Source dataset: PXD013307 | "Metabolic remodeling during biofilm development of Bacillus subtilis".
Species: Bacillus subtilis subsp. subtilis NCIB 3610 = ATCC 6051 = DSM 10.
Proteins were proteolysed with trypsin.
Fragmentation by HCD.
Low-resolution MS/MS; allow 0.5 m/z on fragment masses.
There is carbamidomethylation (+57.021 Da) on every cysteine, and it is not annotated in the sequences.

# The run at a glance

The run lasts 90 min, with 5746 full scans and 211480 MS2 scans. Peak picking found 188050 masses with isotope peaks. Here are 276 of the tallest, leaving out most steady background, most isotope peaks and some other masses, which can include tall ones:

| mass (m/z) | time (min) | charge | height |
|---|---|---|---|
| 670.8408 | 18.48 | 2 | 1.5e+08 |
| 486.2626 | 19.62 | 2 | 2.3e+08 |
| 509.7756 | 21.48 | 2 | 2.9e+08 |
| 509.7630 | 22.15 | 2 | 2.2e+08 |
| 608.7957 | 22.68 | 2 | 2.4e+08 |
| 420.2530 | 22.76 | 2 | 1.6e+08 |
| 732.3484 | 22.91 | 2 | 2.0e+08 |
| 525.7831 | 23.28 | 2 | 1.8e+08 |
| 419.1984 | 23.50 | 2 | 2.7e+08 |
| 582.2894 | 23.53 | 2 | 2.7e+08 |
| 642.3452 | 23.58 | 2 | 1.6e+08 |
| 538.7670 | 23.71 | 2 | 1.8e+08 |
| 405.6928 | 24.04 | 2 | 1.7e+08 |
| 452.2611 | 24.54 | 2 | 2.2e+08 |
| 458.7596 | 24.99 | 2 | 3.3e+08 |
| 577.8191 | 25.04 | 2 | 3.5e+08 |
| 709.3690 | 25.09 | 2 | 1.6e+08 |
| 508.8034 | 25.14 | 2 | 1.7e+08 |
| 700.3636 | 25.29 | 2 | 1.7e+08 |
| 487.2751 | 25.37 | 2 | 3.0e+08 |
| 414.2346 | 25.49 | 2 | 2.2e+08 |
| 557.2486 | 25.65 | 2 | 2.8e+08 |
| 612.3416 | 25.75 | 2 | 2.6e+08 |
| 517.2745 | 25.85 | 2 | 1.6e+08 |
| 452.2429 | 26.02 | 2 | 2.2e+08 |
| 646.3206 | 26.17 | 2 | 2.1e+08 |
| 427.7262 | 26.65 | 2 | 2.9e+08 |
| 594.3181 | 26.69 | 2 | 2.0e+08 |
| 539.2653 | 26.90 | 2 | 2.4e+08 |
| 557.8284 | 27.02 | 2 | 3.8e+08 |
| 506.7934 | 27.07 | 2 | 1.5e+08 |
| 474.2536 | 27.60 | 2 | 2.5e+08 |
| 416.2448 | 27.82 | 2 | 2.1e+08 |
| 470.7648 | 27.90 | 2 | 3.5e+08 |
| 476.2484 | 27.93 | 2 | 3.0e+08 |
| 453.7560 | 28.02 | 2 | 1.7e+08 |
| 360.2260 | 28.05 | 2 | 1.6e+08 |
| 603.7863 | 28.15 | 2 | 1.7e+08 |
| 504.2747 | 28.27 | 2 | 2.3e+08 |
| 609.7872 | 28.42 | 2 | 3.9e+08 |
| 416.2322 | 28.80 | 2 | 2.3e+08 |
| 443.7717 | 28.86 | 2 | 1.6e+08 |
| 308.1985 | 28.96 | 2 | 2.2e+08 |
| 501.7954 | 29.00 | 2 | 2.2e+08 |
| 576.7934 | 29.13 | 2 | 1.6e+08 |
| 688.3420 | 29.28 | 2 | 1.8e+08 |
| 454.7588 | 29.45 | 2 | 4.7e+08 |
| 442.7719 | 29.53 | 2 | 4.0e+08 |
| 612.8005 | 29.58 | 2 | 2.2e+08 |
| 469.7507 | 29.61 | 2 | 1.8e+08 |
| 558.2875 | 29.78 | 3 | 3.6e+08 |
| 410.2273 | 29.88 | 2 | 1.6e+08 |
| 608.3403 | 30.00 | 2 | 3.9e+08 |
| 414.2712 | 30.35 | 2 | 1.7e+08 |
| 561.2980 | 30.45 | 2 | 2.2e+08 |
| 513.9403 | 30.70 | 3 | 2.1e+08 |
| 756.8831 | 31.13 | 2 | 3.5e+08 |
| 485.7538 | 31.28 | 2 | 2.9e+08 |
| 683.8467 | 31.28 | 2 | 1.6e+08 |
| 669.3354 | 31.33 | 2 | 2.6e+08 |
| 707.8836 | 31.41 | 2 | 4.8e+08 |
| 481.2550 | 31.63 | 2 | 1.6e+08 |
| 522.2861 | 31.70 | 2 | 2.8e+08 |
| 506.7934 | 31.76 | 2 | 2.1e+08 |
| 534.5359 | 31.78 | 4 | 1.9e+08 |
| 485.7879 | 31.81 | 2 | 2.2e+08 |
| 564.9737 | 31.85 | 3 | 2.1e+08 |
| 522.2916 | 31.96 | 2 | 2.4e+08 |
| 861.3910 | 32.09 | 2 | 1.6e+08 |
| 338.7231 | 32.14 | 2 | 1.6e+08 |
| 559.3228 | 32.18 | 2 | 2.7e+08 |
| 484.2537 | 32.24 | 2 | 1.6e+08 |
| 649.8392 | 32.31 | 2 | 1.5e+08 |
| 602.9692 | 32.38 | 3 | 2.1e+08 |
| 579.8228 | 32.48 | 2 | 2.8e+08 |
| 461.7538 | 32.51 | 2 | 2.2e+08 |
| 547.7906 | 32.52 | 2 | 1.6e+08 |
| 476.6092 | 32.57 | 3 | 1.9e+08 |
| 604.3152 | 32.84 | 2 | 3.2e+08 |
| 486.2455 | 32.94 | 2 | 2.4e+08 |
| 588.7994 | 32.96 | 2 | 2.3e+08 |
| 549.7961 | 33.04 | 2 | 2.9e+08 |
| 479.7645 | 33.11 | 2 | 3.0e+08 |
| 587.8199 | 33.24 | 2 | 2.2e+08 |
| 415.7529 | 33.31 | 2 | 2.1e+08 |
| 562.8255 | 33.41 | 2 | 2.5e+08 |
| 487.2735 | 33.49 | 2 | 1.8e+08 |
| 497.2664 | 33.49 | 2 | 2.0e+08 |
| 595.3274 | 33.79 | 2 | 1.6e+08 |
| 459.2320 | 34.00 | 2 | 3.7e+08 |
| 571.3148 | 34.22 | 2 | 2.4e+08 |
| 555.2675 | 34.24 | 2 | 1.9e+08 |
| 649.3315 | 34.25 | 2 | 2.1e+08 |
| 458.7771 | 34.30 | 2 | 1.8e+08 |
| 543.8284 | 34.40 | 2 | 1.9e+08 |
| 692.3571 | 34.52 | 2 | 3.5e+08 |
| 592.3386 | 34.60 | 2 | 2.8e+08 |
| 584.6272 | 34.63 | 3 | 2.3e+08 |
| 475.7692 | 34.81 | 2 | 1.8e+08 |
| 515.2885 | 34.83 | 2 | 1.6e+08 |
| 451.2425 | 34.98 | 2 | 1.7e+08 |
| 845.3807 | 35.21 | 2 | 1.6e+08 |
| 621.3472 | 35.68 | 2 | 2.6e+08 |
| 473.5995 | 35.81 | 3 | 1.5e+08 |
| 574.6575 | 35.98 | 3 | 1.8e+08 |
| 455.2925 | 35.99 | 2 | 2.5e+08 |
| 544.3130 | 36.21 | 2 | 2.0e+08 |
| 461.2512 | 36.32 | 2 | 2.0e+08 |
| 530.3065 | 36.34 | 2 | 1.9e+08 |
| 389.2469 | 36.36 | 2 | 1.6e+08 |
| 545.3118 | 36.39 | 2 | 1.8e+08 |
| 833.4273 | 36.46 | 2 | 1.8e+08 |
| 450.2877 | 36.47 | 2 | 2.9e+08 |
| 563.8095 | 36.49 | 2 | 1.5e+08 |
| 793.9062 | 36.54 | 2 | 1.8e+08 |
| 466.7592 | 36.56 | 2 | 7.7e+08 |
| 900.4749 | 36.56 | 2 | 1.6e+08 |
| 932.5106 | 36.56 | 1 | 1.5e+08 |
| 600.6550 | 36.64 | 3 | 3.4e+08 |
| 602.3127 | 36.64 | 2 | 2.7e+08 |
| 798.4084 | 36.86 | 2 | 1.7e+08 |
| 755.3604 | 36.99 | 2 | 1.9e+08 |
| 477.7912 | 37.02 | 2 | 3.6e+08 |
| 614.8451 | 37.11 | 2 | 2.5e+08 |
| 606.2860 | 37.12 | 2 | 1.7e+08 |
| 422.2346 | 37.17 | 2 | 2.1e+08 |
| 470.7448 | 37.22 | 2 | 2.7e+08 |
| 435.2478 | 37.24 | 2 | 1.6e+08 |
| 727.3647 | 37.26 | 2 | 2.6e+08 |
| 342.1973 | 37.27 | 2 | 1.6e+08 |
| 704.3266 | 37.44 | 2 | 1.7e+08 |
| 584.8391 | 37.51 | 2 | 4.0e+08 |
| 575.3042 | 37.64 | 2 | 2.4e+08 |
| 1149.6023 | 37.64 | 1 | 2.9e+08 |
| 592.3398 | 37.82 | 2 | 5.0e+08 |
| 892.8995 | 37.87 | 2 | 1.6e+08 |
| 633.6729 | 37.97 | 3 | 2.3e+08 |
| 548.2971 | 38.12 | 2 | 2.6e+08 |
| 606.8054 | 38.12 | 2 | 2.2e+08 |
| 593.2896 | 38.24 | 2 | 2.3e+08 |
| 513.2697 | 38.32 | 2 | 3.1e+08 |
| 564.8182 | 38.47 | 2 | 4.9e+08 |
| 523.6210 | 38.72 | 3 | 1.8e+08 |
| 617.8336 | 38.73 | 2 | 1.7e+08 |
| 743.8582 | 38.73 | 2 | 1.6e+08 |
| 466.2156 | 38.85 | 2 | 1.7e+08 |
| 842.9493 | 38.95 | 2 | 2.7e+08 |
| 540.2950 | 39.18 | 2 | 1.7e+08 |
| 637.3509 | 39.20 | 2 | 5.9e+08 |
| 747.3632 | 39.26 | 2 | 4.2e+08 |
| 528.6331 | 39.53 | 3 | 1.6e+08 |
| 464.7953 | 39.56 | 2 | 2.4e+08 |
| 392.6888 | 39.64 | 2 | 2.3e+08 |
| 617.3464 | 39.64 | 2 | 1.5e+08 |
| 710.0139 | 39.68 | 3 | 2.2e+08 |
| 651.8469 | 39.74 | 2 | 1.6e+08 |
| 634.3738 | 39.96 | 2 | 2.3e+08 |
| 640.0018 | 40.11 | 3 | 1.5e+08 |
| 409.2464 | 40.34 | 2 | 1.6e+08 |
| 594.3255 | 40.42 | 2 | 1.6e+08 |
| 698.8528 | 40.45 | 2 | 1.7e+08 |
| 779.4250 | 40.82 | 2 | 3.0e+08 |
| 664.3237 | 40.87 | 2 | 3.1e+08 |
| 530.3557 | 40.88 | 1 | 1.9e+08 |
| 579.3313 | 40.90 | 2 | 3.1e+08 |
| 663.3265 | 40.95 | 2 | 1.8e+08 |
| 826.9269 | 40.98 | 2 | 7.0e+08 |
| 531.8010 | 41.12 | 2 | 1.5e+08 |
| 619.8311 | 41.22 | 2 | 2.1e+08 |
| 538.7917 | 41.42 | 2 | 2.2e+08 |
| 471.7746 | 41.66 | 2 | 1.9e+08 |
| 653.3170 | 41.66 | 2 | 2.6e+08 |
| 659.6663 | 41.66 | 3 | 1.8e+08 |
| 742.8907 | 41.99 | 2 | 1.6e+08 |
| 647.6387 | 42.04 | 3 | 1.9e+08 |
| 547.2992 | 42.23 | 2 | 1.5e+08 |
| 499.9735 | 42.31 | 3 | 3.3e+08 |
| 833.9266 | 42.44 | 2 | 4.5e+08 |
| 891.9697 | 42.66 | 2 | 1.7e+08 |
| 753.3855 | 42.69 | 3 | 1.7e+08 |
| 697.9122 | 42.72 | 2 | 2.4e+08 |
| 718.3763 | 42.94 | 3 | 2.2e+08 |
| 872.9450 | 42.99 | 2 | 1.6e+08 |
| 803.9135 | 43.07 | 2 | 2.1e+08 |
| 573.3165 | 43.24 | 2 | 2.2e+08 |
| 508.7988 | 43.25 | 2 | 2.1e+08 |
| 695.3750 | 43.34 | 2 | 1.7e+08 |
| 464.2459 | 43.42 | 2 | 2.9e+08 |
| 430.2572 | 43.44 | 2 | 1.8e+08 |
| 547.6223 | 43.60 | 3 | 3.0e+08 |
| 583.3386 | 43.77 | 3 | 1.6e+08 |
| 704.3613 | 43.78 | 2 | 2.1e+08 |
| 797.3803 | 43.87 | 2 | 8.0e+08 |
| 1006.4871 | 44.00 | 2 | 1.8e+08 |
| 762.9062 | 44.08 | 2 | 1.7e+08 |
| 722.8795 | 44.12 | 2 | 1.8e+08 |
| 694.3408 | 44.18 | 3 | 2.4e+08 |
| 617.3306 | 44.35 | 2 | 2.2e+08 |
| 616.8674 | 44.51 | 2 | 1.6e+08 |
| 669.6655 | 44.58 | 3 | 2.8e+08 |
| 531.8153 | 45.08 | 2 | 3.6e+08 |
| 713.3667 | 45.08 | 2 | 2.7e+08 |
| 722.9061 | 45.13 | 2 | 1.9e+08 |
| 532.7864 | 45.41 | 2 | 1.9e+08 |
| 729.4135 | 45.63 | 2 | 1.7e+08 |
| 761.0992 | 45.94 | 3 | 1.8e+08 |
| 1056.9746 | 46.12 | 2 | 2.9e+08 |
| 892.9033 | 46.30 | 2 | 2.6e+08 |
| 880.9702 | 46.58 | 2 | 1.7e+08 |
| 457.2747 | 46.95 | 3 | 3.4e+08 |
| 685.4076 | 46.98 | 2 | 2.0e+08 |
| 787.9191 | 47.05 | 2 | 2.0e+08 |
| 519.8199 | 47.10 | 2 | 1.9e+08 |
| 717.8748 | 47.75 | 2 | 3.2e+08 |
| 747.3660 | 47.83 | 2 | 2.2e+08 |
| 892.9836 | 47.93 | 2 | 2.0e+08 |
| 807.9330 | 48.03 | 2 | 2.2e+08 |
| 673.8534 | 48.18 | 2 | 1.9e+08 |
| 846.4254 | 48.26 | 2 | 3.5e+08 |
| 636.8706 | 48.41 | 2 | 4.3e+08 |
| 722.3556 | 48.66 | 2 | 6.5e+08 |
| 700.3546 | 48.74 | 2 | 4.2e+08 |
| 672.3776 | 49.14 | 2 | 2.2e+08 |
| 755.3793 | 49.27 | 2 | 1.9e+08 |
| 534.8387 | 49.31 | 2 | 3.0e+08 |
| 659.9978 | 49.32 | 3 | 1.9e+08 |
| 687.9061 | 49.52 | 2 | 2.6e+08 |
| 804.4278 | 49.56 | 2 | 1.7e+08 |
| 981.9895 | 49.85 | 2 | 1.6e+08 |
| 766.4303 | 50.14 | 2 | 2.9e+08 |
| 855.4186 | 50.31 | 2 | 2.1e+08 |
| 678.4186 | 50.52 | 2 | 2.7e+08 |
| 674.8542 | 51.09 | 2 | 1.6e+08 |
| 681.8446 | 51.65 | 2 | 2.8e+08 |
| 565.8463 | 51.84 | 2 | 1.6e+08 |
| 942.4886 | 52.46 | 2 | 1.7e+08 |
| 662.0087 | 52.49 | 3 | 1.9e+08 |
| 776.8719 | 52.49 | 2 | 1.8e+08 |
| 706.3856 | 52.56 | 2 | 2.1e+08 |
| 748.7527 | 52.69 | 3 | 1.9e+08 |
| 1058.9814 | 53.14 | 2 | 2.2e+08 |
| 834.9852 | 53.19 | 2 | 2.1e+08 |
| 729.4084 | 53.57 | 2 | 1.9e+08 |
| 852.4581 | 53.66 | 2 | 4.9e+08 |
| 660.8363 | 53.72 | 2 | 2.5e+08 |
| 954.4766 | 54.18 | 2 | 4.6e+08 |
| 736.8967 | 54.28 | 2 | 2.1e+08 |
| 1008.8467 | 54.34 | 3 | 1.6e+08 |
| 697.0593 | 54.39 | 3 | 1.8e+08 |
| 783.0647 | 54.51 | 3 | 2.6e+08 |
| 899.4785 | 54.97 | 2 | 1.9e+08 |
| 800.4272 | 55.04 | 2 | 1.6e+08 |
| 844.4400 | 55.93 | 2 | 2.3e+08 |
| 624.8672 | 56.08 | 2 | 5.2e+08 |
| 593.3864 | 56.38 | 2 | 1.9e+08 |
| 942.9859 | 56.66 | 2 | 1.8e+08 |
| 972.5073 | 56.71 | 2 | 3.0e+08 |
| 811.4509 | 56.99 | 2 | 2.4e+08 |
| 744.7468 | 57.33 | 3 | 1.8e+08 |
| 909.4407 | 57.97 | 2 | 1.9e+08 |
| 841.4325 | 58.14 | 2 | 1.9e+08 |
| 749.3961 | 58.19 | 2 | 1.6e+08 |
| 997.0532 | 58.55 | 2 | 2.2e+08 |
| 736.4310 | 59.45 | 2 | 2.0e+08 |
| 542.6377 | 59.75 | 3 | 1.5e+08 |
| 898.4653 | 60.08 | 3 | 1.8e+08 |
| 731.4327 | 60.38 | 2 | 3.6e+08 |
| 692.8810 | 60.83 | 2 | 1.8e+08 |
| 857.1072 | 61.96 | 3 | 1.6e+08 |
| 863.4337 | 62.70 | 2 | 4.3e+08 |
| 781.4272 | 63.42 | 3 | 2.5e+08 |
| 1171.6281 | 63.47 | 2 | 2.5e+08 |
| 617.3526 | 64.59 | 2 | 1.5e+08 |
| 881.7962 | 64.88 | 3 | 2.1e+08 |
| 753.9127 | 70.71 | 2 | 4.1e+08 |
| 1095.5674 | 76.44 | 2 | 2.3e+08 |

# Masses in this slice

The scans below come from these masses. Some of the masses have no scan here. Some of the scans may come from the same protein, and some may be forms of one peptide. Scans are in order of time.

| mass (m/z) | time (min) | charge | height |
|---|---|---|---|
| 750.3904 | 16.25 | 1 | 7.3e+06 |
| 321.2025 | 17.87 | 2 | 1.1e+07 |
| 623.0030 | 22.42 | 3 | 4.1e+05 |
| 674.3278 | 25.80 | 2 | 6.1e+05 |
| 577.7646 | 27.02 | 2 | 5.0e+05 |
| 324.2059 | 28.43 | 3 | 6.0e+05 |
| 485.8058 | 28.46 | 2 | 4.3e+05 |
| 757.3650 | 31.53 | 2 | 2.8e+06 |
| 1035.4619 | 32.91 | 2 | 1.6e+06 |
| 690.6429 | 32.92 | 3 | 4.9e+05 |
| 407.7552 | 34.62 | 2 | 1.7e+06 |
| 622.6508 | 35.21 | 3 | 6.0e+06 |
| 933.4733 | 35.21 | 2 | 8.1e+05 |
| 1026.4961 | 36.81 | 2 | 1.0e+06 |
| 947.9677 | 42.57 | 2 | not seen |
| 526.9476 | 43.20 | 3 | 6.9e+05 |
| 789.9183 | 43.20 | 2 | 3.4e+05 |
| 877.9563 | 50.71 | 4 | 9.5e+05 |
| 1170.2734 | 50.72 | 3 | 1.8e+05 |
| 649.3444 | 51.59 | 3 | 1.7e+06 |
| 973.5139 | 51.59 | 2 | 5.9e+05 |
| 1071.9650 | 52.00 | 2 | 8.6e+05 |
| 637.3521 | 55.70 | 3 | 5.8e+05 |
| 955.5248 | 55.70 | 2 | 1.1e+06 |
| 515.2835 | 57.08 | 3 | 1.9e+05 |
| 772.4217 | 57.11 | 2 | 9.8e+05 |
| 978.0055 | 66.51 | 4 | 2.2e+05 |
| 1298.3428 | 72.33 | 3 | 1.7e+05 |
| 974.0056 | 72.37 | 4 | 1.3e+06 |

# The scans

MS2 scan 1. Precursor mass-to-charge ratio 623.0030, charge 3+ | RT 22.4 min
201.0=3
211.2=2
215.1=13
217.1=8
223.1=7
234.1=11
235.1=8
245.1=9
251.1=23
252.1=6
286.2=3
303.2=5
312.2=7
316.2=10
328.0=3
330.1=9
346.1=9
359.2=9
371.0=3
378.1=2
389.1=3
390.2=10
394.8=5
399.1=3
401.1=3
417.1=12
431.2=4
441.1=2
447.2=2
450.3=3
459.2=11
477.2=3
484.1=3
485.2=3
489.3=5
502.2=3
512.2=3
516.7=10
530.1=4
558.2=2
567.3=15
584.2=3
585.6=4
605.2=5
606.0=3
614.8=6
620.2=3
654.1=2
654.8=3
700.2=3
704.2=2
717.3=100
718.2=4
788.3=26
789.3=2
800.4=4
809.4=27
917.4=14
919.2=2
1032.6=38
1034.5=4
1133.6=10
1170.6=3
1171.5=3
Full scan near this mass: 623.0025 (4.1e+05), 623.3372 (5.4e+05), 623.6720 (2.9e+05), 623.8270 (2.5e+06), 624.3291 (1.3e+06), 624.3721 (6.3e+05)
Assignments: y2 +QR at 303.2, y10 at 1170.6, y14++ at 809.4, b2 +LH at 251.1, y2-NH3 at 286.2, b3-H2O at 330.1, a2 at 223.1, y10 13C at 1171.5
Ranked matches:
  LHPLVHHNTSVLSEQR (prob. 0.99)

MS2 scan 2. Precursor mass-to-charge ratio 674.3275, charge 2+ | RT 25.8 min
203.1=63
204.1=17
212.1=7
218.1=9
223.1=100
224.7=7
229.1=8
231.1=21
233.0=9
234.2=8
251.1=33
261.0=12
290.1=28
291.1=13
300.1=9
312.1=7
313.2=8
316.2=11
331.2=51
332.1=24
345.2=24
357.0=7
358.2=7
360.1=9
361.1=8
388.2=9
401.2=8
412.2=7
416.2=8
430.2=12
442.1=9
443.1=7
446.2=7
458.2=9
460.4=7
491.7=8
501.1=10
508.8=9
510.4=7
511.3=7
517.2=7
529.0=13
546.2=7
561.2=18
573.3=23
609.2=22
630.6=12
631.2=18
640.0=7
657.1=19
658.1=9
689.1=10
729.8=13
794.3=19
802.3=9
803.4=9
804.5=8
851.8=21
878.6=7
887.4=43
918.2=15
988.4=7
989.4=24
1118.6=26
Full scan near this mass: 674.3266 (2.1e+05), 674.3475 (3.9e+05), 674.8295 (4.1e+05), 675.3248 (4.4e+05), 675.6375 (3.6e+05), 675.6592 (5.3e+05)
Assignments: y3 +PSK at 331.2, y4 +E at 460.4, y5 +T at 561.2, y6 +Q at 689.1, y6++ at 345.2, y7 +I at 802.3, y9 +AD at 988.4, b2 +VM at 231.1, b3 +E at 360.1, b5 +AD at 546.2, y3-H2O at 313.2, y4-H2O at 442.1, a2 at 203.1
Ranked matches:
  VMEADIQTEPSK (prob. 0.99)

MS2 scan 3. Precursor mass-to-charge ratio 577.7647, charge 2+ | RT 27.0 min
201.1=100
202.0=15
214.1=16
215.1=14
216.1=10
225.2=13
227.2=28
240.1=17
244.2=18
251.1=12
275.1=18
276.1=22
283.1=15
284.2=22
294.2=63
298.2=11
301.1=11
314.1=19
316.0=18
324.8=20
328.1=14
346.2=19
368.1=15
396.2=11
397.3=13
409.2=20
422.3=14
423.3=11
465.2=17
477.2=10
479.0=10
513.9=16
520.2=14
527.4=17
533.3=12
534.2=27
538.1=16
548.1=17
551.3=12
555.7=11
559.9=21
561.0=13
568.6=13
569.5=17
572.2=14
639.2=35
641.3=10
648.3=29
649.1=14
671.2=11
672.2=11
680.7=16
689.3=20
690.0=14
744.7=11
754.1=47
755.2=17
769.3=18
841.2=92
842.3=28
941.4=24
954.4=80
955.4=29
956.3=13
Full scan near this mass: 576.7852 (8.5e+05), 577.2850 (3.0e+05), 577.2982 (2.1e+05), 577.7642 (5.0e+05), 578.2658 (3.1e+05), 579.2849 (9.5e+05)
Assignments: y2 +FK at 294.2, y3 +D at 409.2, y4 +E at 538.1, y5 +T at 639.2, y6 +D at 754.1, y7 +S at 841.2, y8 +L at 954.4, b2 +AE at 201.1, b3 +L at 314.1, y2-H2O at 276.1, precursor-H2O++ at 568.6, y6 13C at 755.2, y7 13C at 842.3, y8 13C at 955.4
Ranked matches:
  AELSDTEDFK (prob. 0.99)

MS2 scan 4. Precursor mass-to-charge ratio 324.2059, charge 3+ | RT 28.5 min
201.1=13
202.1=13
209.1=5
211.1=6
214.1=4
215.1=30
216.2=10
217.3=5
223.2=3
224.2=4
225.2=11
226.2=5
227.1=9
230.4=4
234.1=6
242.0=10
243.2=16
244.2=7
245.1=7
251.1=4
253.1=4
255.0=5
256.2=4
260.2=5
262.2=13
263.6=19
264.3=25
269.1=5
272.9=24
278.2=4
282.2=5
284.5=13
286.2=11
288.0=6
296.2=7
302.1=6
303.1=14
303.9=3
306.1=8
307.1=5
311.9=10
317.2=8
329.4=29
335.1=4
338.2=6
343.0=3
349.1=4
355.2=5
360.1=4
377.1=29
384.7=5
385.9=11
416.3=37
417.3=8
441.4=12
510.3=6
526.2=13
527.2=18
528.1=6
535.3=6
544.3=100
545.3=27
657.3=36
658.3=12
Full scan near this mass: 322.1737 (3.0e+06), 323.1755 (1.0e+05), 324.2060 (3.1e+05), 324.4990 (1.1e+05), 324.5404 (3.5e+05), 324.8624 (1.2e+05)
Assignments: y2 +KR at 303.1, y3 +L at 416.3, y4 +Q at 544.3, y4++ at 272.9, y5 +I at 657.3, y5++ at 329.4, y6++ +L at 385.9, b2 +AE at 201.1, b3-H2O at 296.2, a3 or y2-NH3 at 286.2, y3 13C at 417.3, y4 13C at 545.3, y5 13C at 658.3
Ranked matches:
  AELIQLKR (prob. 0.99)

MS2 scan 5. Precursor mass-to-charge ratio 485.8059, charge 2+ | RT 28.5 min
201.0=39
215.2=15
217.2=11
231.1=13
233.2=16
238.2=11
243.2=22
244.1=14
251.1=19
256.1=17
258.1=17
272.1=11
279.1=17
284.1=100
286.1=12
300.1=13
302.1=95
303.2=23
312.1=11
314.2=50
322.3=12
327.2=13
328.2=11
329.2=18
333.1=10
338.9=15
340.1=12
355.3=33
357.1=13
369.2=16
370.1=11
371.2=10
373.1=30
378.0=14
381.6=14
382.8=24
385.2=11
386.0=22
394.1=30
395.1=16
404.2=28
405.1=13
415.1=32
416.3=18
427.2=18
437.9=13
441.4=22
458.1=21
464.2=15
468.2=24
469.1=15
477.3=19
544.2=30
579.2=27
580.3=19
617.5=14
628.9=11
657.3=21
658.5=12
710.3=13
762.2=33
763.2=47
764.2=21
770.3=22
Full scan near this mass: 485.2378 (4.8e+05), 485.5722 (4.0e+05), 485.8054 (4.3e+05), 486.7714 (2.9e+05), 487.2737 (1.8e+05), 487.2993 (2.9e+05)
Same neutral mass as scan 4, in a different charge state and at about the same time. The peaks in common include that scan's b2, y4 and y5.
Assignments: y4 at 544.2, y5 +I at 657.3, y6 +L at 770.3, b2 +AE at 201.0, b3 +L at 314.2, b4 +I at 427.2, a3 or y2-NH3 at 286.1
Ranked matches:
  AELIQLKR (prob. 0.95)

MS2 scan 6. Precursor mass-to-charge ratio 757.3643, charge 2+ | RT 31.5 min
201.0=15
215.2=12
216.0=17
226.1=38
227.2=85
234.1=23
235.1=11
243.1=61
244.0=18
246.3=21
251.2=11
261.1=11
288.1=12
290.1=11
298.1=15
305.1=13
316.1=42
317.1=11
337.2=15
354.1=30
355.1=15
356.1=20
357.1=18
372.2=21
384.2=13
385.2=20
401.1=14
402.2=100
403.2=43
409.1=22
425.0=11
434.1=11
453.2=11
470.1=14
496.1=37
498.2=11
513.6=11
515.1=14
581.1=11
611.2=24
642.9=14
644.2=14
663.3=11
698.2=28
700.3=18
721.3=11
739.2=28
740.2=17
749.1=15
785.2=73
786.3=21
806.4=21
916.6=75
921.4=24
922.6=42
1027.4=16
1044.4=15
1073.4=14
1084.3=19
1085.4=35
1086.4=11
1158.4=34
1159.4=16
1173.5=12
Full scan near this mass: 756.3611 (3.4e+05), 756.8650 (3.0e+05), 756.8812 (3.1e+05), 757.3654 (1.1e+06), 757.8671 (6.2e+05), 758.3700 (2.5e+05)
Assignments: y2 +VK at 246.3, y3 +Y at 409.1, y4 +S at 496.1, y5 +D at 611.2, y6 +S at 698.2, y7 +S at 785.2, y8 +M at 916.6, y9 +Q at 1044.4, y10 +N at 1158.4, y11++ +E at 644.2, b2 +LL at 227.2, b3 +E at 356.1, b4 +N at 470.1, y9-NH3 at 1027.4, b4-NH3 at 453.2, b5-NH3 at 581.1, y7 13C at 786.3, y10 13C at 1159.4
Ranked matches:
  LLENQMSSDSYVK (prob. 0.99)

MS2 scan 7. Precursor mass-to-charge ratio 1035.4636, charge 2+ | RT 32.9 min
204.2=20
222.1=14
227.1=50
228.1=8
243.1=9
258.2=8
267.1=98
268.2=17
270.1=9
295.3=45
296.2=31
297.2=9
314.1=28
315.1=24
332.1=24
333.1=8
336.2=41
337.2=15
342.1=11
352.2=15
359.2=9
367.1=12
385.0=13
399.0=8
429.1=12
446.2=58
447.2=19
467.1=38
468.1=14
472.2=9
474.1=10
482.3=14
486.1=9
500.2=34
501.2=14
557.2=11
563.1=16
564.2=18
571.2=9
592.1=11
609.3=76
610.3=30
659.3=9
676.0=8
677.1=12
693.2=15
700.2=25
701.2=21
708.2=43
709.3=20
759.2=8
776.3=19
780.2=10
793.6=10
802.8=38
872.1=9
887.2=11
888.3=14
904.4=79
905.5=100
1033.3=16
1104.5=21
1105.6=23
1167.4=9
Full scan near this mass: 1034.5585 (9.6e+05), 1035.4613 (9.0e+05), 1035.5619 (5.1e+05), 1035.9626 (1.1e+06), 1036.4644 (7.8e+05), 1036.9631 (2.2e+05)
Assignments: y2 +GK at 204.2, y3 +Q at 332.1, y4 +N at 446.2, y5 +Y at 609.3, y6 +V at 708.2, y8 +PV at 904.4, y10 +AE at 1104.5, y15++ at 802.8, y17++ +GD at 888.3, b3 +MYG at 352.2, b4 +D at 467.1, b5 +P at 564.2, b6 +E at 693.2, b7 +S at 780.2, y3-H2O at 314.1, y4-NH3 at 429.1, b6-NH3 at 676.0, a2 at 267.1, y4 13C at 447.2, b4 13C at 468.1, y6 13C at 709.3
Ranked matches:
  MYGDPESADAEPVVYNQGK (prob. 0.99)

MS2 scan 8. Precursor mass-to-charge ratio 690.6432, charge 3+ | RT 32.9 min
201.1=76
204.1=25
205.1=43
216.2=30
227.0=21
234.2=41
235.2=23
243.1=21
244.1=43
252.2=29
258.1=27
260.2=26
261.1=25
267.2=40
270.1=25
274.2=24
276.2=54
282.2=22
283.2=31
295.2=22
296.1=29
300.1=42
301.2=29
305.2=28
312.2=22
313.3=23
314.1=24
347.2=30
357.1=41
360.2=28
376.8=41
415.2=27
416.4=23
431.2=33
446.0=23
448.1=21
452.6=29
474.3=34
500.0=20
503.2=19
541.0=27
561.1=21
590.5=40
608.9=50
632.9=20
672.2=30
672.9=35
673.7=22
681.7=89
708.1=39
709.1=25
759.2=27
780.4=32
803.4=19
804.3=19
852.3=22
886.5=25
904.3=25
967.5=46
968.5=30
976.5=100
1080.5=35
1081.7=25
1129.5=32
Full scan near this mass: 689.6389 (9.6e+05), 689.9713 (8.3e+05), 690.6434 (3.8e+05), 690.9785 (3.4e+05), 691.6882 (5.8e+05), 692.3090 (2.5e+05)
The same neutral mass as scan 7, at another charge and at about the same time. Recurring here: that scan's y2, y4, y5, y6 and y8.
Assignments: y2 +GK at 204.1, y4 +NQ at 446.0, y5 +Y at 608.9, y5++ at 305.2, y6 +V at 708.1, y8 +PV at 904.3, y8++ at 452.6, b13++ at 681.7
Ranked matches:
  MYGDPESADAEPVVYNQGK (prob. 0.90)

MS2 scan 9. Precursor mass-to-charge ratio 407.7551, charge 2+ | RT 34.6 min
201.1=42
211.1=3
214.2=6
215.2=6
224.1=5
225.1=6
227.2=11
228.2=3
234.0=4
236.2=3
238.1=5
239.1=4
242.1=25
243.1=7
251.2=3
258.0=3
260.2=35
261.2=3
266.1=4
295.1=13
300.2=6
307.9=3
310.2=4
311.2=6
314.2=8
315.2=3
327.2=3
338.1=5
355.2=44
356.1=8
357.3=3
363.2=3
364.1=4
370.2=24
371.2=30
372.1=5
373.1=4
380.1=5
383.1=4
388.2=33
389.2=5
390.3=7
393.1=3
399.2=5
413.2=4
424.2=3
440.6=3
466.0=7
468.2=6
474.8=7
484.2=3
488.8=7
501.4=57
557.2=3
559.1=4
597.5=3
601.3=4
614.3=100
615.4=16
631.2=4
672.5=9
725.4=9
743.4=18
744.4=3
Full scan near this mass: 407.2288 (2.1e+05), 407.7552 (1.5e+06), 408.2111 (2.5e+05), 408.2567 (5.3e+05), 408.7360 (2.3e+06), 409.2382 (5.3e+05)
Relative to scan 4, the neutral mass is about 156.10 Da lighter. The peaks in common include that scan's b2. Shifted by that mass: that scan's y3 to 260.2 (y2 here), y4 to 388.2 (y3 here), y5 to 501.4 (y4 here).
Assignments: y2 +LK at 260.2, y3 +Q at 388.2, y4 +I at 501.4, y5 +L at 614.3, y6 +E at 743.4, b2 +AE at 201.1, b3 +L at 314.2, y2-H2O at 242.1, y3-NH3 at 371.2, y3-NH3 13C at 372.1, y3 13C at 389.2, y5 13C at 615.4, y6 13C at 744.4
Ranked matches:
  AELIQLK (prob. 0.85)

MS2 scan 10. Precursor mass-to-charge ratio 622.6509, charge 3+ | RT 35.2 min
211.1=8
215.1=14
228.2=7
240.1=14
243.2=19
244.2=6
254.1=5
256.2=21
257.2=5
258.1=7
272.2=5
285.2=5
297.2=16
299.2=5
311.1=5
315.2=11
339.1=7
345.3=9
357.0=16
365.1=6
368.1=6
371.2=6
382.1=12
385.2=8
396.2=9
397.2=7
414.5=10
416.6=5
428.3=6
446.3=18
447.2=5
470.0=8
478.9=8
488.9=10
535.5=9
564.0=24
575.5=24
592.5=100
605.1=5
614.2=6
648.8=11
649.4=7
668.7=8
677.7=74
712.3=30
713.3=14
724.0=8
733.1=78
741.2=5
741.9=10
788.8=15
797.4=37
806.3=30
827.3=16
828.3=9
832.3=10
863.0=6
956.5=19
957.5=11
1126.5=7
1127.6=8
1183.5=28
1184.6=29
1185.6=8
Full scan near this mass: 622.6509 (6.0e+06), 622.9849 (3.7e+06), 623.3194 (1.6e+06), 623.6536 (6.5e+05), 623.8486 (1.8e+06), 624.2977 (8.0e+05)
Assignments: y3 +GIR at 345.3, y4 +T at 446.3, y6 +HE at 712.3, y7 +D at 827.3, y7++ at 414.5, y8 +E at 956.5, y8++ at 478.9, y9++ +L at 535.5, y10 +G at 1126.5, y10++ at 564.0, y11 +G at 1183.5, y11++ at 592.5, y12++ +I at 648.8, y13++ +G at 677.7, y15++ +EQ at 806.3, b3 +AAI at 256.2, b4 +E at 385.2, b9 at 797.4, y4-H2O at 428.3, a3 at 228.2, y4 13C at 447.2, y6 13C at 713.3, y7 13C at 828.3, y8 13C at 957.5
Ranked matches:
  AAIEQGIGGLEDHETGIR (prob. 0.99)

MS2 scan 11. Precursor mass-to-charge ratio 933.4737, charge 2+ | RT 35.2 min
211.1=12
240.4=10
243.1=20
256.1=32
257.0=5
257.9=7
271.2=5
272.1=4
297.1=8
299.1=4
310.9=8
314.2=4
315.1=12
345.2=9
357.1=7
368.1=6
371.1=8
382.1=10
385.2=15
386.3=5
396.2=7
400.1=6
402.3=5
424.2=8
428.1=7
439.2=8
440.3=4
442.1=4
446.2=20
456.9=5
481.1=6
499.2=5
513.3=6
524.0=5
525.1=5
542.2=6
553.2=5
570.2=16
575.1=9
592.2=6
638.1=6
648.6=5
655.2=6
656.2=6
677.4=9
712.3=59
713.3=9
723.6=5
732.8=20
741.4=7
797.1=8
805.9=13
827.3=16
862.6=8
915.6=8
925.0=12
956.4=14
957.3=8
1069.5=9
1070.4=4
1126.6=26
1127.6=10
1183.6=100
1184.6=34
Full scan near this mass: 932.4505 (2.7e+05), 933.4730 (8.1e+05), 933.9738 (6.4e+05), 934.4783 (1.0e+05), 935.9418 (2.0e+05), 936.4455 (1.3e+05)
The same neutral mass as scan 10, at another charge and at about the same time. Shared peaks include that scan's y6, y7, y8, y10, y11, y11++, y13++ and y15++.
Assignments: y3 +GIR at 345.2, y4 +T at 446.2, y5 +E at 575.1, y6 +H at 712.3, y7 +D at 827.3, y8 +E at 956.4, y9 +L at 1069.5, y10 +G at 1126.6, y11 +G at 1183.6, y11++ at 592.2, y13++ +GI at 677.4, y14++ +Q at 741.4, y15++ +E at 805.9, y16++ +I at 862.6, b3 +AAI at 256.1, b4 +E at 385.2, b5 +Q at 513.3, b6 +G at 570.2, y2-NH3 at 271.2, y4-H2O at 428.1, b6-NH3 at 553.2, a4 at 357.1, a6 at 542.2, b4 13C at 386.3, y6 13C at 713.3, y8 13C at 957.3, y9 13C at 1070.4, y10 13C at 1127.6, y11 13C at 1184.6
Ranked matches:
  AAIEQGIGGLEDHETGIR (prob. 0.99)

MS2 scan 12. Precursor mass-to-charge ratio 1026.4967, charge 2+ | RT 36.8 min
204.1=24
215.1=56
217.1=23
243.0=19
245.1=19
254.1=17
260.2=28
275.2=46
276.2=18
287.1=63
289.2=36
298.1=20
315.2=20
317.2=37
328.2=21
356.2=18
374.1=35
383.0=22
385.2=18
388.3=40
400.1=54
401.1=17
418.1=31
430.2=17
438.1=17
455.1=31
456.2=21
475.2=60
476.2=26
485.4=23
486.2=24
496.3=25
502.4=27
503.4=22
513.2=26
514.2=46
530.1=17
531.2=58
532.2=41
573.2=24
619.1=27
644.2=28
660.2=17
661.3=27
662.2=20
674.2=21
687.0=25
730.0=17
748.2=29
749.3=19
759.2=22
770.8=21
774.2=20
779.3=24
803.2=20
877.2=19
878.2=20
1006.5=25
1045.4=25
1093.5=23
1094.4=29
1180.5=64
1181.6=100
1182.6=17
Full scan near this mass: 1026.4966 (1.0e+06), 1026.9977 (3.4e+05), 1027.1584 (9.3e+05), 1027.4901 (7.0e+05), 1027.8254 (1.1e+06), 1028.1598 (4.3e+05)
Assignments: y2 +GK at 204.1, y3 +A at 275.2, y4 +I at 388.3, y5 +S at 475.2, y7 +GE at 661.3, y8 +S at 748.2, y10 +EE at 1006.5, y11 +S at 1093.5, y12 +S at 1180.5, b2 +LT at 215.1, b4 +GQ at 400.1, b5 +M at 531.2, b3-H2O at 254.1, b4-NH3 at 383.0, b5-H2O at 513.2, b5-NH3 at 514.2, b6 or y7-NH3 at 644.2, b4 13C at 401.1, y5 13C at 476.2
Ranked matches:
  LTGQMIEVSSEESGESIAGK (prob. 0.99)

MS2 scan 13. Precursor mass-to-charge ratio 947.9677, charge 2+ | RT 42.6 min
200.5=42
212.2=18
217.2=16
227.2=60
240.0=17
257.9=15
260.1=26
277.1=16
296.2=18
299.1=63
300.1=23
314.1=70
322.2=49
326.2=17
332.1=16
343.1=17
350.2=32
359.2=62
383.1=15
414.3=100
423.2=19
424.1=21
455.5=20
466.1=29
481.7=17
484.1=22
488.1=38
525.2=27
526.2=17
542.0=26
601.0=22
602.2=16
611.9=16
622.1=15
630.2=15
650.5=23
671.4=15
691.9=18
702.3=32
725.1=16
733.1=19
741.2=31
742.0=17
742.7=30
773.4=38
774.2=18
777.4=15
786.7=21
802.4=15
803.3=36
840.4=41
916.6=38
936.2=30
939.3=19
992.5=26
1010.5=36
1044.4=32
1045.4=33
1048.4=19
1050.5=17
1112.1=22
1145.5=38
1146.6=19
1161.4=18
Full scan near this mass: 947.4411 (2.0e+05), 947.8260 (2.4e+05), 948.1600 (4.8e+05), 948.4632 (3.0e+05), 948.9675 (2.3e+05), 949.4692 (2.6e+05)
Assignments: y3 +PSR at 359.2, y4 +E at 488.1, y6 +TI at 702.3, y7 +T at 803.3, y8 +I at 916.6, y10 +GA at 1044.4, y11 +T at 1145.5, y14++ +ESS at 725.1, y15++ +P at 773.4, b2 +YW at 350.2, b2-H2O at 332.1, a2 at 322.2, y11 13C at 1146.6
Ranked matches:
  YWPESSTGAITTIEPSR (prob. 0.99)

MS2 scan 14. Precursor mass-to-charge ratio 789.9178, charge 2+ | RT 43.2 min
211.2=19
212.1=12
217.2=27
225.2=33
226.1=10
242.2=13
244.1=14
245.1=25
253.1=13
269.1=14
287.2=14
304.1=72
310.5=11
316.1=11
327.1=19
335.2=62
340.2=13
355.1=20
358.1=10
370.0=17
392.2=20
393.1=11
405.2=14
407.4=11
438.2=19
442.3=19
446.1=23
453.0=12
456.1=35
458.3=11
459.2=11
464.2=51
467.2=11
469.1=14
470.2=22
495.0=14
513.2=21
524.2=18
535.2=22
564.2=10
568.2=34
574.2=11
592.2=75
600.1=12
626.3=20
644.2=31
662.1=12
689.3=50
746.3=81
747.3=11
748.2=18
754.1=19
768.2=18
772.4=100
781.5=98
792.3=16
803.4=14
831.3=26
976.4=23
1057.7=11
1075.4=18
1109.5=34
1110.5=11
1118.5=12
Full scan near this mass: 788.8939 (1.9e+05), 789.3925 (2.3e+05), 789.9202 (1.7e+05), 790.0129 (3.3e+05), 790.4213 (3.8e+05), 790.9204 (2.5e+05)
Assignments: y2 +ER at 304.1, y6 at 748.2, y7++ +Y at 456.1, y9 +PT at 1109.5, b4 at 470.2, b7 +PTY at 831.3, b9 +PF at 1075.4, y2-NH3 at 287.2, b2-NH3 at 253.1, b3-NH3 at 340.2, b9-H2O at 1057.7, a2 at 242.2, a4 at 442.3, y9 13C at 1110.5
Ranked matches:
  RISLPTYPFAEER (prob. 0.98)

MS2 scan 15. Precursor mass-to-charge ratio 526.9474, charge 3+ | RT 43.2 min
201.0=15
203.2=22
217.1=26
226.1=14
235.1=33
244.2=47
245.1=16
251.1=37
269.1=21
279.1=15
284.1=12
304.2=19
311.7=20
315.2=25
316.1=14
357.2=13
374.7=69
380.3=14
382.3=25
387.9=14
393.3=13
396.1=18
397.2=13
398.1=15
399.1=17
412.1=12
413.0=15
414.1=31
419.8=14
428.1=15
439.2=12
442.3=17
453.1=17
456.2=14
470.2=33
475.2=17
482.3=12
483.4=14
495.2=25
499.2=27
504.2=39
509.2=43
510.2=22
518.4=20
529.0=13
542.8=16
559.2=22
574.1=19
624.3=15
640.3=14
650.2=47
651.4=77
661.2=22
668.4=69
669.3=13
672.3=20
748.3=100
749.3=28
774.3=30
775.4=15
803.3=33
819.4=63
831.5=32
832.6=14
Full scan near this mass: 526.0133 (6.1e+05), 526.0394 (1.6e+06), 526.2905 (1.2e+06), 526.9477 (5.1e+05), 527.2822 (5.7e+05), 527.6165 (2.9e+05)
Same neutral mass as scan 14, in a different charge state and at about the same time. Shared peaks include that scan's b4, b7, y2 and y6.
Assignments: y2 +ER at 304.2, y4 +AE at 504.2, y5 +F at 651.4, y6 +P at 748.3, y6++ at 374.7, b3 +RIS at 357.2, b4 +L at 470.2, b5++ +P at 284.1, b6 +T at 668.4, b7 +Y at 831.5, b10++ +PFA at 574.1, b6 13C at 669.3, y6 13C at 749.3, b7 13C at 832.6
Ranked matches:
  RISLPTYPFAEER (prob. 0.99)

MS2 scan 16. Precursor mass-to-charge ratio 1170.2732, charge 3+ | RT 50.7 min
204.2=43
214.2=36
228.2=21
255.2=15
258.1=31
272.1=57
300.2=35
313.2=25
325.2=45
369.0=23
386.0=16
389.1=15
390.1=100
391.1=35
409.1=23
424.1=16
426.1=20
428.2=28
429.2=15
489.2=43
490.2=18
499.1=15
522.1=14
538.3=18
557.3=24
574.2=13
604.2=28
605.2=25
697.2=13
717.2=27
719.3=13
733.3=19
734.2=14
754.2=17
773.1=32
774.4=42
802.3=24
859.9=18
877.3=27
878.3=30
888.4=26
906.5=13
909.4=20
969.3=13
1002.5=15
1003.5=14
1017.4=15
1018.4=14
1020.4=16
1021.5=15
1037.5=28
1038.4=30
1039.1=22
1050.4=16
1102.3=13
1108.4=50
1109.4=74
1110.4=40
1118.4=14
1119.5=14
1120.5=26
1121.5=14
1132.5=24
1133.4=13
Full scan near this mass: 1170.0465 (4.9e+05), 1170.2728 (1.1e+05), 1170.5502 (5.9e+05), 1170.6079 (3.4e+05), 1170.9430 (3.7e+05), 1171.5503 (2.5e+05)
Assignments: y3 +AYR at 409.1, y4 +I at 522.1, y7 +GGH at 773.1, y8 +D at 888.4, y9 +E at 1017.4, y10 +D at 1132.5, b2 +NV at 214.2, b3 +V at 313.2, b4 +W at 499.1, b6 +VR at 754.2, b7++ +P at 426.1, b10 +VVA at 1120.5, b13++ +GSE at 697.2, b16++ +PVQ at 859.9, b17++ +V at 909.4, b10 13C at 1121.5, y10 13C at 1133.4
Ranked matches:
  NVVWVRPVVAGSEPVQVNIGLYDEDGGHIAYR (prob. 0.98)

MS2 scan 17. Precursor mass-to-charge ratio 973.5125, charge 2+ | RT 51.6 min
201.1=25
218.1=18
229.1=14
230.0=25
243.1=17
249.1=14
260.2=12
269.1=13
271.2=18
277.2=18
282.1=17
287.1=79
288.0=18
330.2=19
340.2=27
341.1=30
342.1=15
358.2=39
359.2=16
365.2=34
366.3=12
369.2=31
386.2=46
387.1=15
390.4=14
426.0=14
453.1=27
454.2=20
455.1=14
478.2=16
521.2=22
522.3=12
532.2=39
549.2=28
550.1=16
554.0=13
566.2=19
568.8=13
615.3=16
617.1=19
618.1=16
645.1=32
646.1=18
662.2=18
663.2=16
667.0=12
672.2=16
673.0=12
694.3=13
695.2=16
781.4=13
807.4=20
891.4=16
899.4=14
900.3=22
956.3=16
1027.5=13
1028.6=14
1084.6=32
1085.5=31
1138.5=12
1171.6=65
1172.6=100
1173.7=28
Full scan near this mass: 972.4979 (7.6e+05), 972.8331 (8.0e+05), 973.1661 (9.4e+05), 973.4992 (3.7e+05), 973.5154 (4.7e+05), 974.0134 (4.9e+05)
Assignments: y2 +AK at 218.1, y3 +F at 365.2, y4 +I at 478.2, y5 +H at 615.3, y6 +G at 672.2, y9 +GGL at 899.4, y11 +GA at 1027.5, y12 +G at 1084.6, y13 +S at 1171.6, b2 +DN at 230.0, b3 +G at 287.1, b4 +V at 386.2, b5 +Y at 549.2, b6 +L at 662.2, y2-NH3 at 201.1, b3-H2O at 269.1, b4-NH3 at 369.2, b5-NH3 at 532.2, a4 at 358.2, a5 at 521.2, y3 13C at 366.3, b4 13C at 387.1
Ranked matches:
  DNGVYLISGGAGGLGHIFAK (prob. 0.99)

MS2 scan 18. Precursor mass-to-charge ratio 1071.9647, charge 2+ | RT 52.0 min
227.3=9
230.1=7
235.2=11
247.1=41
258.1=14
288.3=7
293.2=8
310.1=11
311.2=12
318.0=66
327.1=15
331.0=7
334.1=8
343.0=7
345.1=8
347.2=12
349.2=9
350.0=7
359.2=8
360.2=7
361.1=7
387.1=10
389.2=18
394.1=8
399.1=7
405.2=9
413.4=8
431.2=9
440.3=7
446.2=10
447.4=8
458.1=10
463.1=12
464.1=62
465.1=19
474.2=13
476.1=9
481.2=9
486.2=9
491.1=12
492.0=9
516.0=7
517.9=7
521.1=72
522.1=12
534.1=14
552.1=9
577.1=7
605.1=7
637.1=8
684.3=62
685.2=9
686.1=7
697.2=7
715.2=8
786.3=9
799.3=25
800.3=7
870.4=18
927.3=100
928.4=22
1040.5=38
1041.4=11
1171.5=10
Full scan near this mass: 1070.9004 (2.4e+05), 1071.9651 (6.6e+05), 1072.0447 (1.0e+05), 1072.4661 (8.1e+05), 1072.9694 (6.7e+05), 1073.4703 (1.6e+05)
Assignments: y2 +YK at 310.1, y4 +PG at 464.1, y5 +G at 521.1, y6 +Y at 684.3, y7 +D at 799.3, y8 +A at 870.4, y9 +G at 927.3, y10 +I at 1040.5, y11 +M at 1171.5, b2 +MD at 247.1, b3 +A at 318.0, b4 +A at 389.2, b5 +S at 476.1, b7 +FY at 786.3, y2-NH3 at 293.2, y3-H2O at 349.2, y4-H2O at 446.2, b5-H2O at 458.1, b6-H2O at 605.1, y4 13C at 465.1, y5 13C at 522.1, y6 13C at 685.2, y7 13C at 800.3, y9 13C at 928.4, y10 13C at 1041.4
Ranked matches:
  MDAASFYEGMIGADYGPGYK (prob. 0.99)

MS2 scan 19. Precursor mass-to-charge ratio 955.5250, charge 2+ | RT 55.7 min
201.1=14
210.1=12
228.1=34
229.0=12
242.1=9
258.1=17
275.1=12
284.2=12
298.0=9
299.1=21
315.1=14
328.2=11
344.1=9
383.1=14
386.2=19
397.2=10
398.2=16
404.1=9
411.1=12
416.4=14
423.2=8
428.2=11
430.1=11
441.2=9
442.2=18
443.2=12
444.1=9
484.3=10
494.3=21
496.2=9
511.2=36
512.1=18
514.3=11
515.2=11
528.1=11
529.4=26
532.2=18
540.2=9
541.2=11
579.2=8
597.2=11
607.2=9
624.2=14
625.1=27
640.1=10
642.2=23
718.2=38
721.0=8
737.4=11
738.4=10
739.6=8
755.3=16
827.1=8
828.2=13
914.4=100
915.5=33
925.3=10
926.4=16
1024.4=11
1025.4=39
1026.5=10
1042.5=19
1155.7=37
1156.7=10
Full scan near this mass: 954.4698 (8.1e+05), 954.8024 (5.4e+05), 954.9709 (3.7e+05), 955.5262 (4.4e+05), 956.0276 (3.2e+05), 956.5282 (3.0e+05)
Assignments: y2 +QK at 275.1, y3 +E at 404.1, y4 +Q at 532.2, y5 +W at 718.2, y7 +PV at 914.4, y8 +Q at 1042.5, y9 +L at 1155.7, b2 +IN at 228.1, b3 +A at 299.1, b4 +E at 428.2, b6 +TL at 642.2, b7 +L at 755.3, y2-NH3 at 258.1, y4-NH3 at 515.2, y8-H2O at 1024.4, y8-NH3 at 1025.4, b2-H2O at 210.1, b4-NH3 at 411.1, b5-H2O at 511.2, b6-NH3 at 625.1, b7-H2O at 737.4, y7 13C at 915.5, y8-NH3 13C at 1026.5, y9 13C at 1156.7
Ranked matches:
  INAETLLLQPVWQEQK (prob. 0.99)

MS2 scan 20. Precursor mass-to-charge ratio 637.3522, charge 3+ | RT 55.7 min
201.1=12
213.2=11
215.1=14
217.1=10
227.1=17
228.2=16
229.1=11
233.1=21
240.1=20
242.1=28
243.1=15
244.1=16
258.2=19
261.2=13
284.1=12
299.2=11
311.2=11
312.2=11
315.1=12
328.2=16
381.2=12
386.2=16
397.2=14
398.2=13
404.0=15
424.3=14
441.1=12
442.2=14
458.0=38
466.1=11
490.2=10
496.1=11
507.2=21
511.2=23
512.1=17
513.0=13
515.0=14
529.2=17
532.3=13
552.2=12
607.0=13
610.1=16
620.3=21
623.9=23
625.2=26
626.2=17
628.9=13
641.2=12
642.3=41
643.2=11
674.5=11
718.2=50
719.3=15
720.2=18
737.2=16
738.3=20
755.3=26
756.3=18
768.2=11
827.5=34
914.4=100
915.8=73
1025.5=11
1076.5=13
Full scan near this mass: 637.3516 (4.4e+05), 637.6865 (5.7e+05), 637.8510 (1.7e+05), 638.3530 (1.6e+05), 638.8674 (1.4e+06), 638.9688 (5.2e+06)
Same neutral mass as scan 19, in a different charge state and at about the same time. Recurring here: that scan's b3, b6, b7, y3, y4, y5 and y7.
Assignments: y3 +EQK at 404.0, y4 +Q at 532.3, y5 +W at 718.2, y7 +PV at 914.4, y7++ at 458.0, b3 +INA at 299.2, b5 +ET at 529.2, b6 +L at 642.3, b7 +L at 755.3, b5-H2O at 511.2, b6-NH3 at 625.2, b7-NH3 at 738.3, b6 13C at 643.2, y5 13C at 719.3
Ranked matches:
  INAETLLLQPVWQEQK (prob. 0.99)

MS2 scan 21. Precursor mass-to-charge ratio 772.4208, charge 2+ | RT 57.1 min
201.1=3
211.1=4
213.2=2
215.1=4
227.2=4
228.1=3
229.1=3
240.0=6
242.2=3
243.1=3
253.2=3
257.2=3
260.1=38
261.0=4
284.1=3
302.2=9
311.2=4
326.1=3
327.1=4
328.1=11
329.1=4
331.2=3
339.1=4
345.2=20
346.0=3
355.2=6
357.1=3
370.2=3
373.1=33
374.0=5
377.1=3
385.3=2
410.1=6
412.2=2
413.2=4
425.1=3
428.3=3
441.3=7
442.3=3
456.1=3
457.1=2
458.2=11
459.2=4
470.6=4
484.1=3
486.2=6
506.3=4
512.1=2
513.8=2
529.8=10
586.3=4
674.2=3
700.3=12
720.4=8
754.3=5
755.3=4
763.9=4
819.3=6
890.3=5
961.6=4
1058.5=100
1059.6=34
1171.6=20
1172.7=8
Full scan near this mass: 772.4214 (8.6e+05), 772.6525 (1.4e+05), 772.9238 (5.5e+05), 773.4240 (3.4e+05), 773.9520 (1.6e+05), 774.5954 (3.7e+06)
Assignments: y3 +MAR at 377.1, y4 +E at 506.3, y6 +TL at 720.4, y7 +V at 819.3, y7++ at 410.1, y8 +A at 890.3, y9 +A at 961.6, y10 +P at 1058.5, y10++ at 529.8, y11 +L at 1171.6, y11++ at 586.3, b3 +GMA at 260.1, b4 +I at 373.1, b5 +L at 486.2, b3-H2O at 242.2, b4-H2O at 355.2, a4 at 345.2, a5 at 458.2, b4 13C at 374.0, y10 13C at 1059.6, y11 13C at 1172.7
Ranked matches:
  GMAILPAAVTLEMAR (prob. 0.99)

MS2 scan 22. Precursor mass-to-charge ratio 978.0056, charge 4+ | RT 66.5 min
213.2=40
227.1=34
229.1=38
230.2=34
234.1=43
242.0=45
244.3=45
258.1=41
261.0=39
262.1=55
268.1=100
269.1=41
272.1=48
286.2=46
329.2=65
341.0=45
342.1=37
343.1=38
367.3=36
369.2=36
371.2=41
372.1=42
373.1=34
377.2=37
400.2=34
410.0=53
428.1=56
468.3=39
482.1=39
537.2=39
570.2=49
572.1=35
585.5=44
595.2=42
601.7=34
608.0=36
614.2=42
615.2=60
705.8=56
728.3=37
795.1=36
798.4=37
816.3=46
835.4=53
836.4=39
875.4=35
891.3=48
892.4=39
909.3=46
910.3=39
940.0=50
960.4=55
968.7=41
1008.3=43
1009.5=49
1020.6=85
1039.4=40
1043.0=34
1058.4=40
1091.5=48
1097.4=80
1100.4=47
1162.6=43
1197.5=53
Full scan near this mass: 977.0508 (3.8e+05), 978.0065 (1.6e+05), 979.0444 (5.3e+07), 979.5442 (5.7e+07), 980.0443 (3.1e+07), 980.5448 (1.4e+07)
Assignments: y5 at 615.2, y6 +L at 728.3, y7 +Y at 891.3, y8 +E at 1020.6, y9 +A at 1091.5, y10 +A at 1162.6, y19++ at 1039.4, b20++ at 1058.4, a3 at 286.2
Ranked matches:
  LSLPESVAHTLGDYVLHPSVM[Oxidation]DGALQAAEYLQNVVR (prob. 0.90)

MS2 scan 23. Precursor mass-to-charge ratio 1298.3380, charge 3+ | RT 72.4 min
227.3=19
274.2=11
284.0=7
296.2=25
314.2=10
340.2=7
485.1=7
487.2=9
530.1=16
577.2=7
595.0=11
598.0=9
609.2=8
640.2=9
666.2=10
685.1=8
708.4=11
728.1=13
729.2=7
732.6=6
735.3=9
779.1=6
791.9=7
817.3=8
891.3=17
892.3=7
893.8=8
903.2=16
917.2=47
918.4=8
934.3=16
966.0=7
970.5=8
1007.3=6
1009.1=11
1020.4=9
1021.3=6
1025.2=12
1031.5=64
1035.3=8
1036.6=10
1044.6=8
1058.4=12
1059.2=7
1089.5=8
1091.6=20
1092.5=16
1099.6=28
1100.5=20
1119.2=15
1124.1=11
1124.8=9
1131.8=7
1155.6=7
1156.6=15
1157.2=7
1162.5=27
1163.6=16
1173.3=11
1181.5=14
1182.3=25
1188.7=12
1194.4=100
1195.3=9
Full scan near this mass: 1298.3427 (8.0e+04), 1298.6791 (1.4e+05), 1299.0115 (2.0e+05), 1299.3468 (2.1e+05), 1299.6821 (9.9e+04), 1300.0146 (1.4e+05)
Compared with scan 22, the neutral mass is about 16.00 Da lighter. Shared peaks include scan 22's b20++, y6, y7, y8, y9 and y10. Shifted by that mass, divided by the ion's charge: that scan's y19++ to 1031.5.
Assignments: y2 +VR at 274.2, y4 +NV at 487.2, y6 +LQ at 728.1, y7 +Y at 891.3, y8 +E at 1020.4, y9 +A at 1091.6, y10 +A at 1162.5, y19++ at 1031.5, y20++ +H at 1099.6, y21++ +L at 1156.6, y30+++ at 1089.5, y33+++ +PES at 1194.4, b9 at 934.3, b10 +T at 1035.3, b15++ at 791.9, b17++ +LH at 917.2, b19++ +PS at 1009.1, b20++ +V at 1058.4, b21++ +M at 1124.1, b22++ +D at 1181.5, b3-H2O at 296.2, b6-H2O at 609.2, b3 or b6++ at 314.2, y6 13C at 729.2, y7 13C at 892.3, y8 13C at 1021.3, y9 13C at 1092.5, y10 13C at 1163.6
Ranked matches:
  LSLPESVAHTLGDYVLHPSVMDGALQAAEYLQNVVR (prob. 0.90)

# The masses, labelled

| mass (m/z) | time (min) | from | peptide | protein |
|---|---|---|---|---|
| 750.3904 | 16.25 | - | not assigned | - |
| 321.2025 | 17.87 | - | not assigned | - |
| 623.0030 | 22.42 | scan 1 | LHPLVHHNTSVLSEQR | pksN |
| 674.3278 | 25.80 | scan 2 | VMEADIQTEPSK | pksN |
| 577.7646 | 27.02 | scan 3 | AELSDTEDFK | pksN |
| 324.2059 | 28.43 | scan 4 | AELIQLKR | pksN |
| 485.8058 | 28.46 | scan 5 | AELIQLKR | pksN |
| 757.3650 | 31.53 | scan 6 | LLENQMSSDSYVK | pksN |
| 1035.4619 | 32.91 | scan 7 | MYGDPESADAEPVVYNQGK | pksN |
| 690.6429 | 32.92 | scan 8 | MYGDPESADAEPVVYNQGK | pksN |
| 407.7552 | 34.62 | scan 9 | AELIQLK | pksN (or a close relative) |
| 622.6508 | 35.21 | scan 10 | AAIEQGIGGLEDHETGIR | pksN |
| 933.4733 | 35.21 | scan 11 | AAIEQGIGGLEDHETGIR | pksN |
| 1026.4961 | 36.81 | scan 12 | LTGQMIEVSSEESGESIAGK | pksN |
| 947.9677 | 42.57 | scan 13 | YWPESSTGAITTIEPSR | pksN |
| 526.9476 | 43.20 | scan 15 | RISLPTYPFAEER | pksN |
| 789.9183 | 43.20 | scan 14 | RISLPTYPFAEER | pksN |
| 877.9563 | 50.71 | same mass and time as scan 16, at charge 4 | NVVWVRPVVAGSEPVQVNIGLYDEDGGHIAYR | pksN |
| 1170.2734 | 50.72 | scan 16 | NVVWVRPVVAGSEPVQVNIGLYDEDGGHIAYR | pksN |
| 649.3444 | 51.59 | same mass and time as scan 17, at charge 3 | DNGVYLISGGAGGLGHIFAK | pksN |
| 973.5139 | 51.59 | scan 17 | DNGVYLISGGAGGLGHIFAK | pksN |
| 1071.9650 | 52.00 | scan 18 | MDAASFYEGMIGADYGPGYK | pksN |
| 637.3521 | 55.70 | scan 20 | INAETLLLQPVWQEQK | pksN |
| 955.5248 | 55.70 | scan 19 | INAETLLLQPVWQEQK | pksN |
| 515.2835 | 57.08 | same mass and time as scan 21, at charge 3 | GMAILPAAVTLEMAR | pksN |
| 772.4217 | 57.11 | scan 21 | GMAILPAAVTLEMAR | pksN |
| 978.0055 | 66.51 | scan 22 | LSLPESVAHTLGDYVLHPSVM[Oxidation]DGALQAAEYLQNVVR | pksN |
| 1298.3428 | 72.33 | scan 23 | LSLPESVAHTLGDYVLHPSVMDGALQAAEYLQNVVR | pksN |
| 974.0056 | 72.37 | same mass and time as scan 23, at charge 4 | LSLPESVAHTLGDYVLHPSVMDGALQAAEYLQNVVR | pksN |

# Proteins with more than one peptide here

- Scans 1, 2, 3, 4, 5, 6, 7, 8, 9, 10, 11, 12, 13, 14, 15, 16, 17, 18, 19, 20, 21, 22 and 23: 17 peptides of Polyketide synthase PksN (pksN, O31782). These scans cover residues 1669-1714, 1733-1765, 1768-1826, 1844-1863, 1879-1924, 1985-2012, 2118-2150 and 2177-2196 of its 5488 residues. 1 of the peptides could also come from a close relative.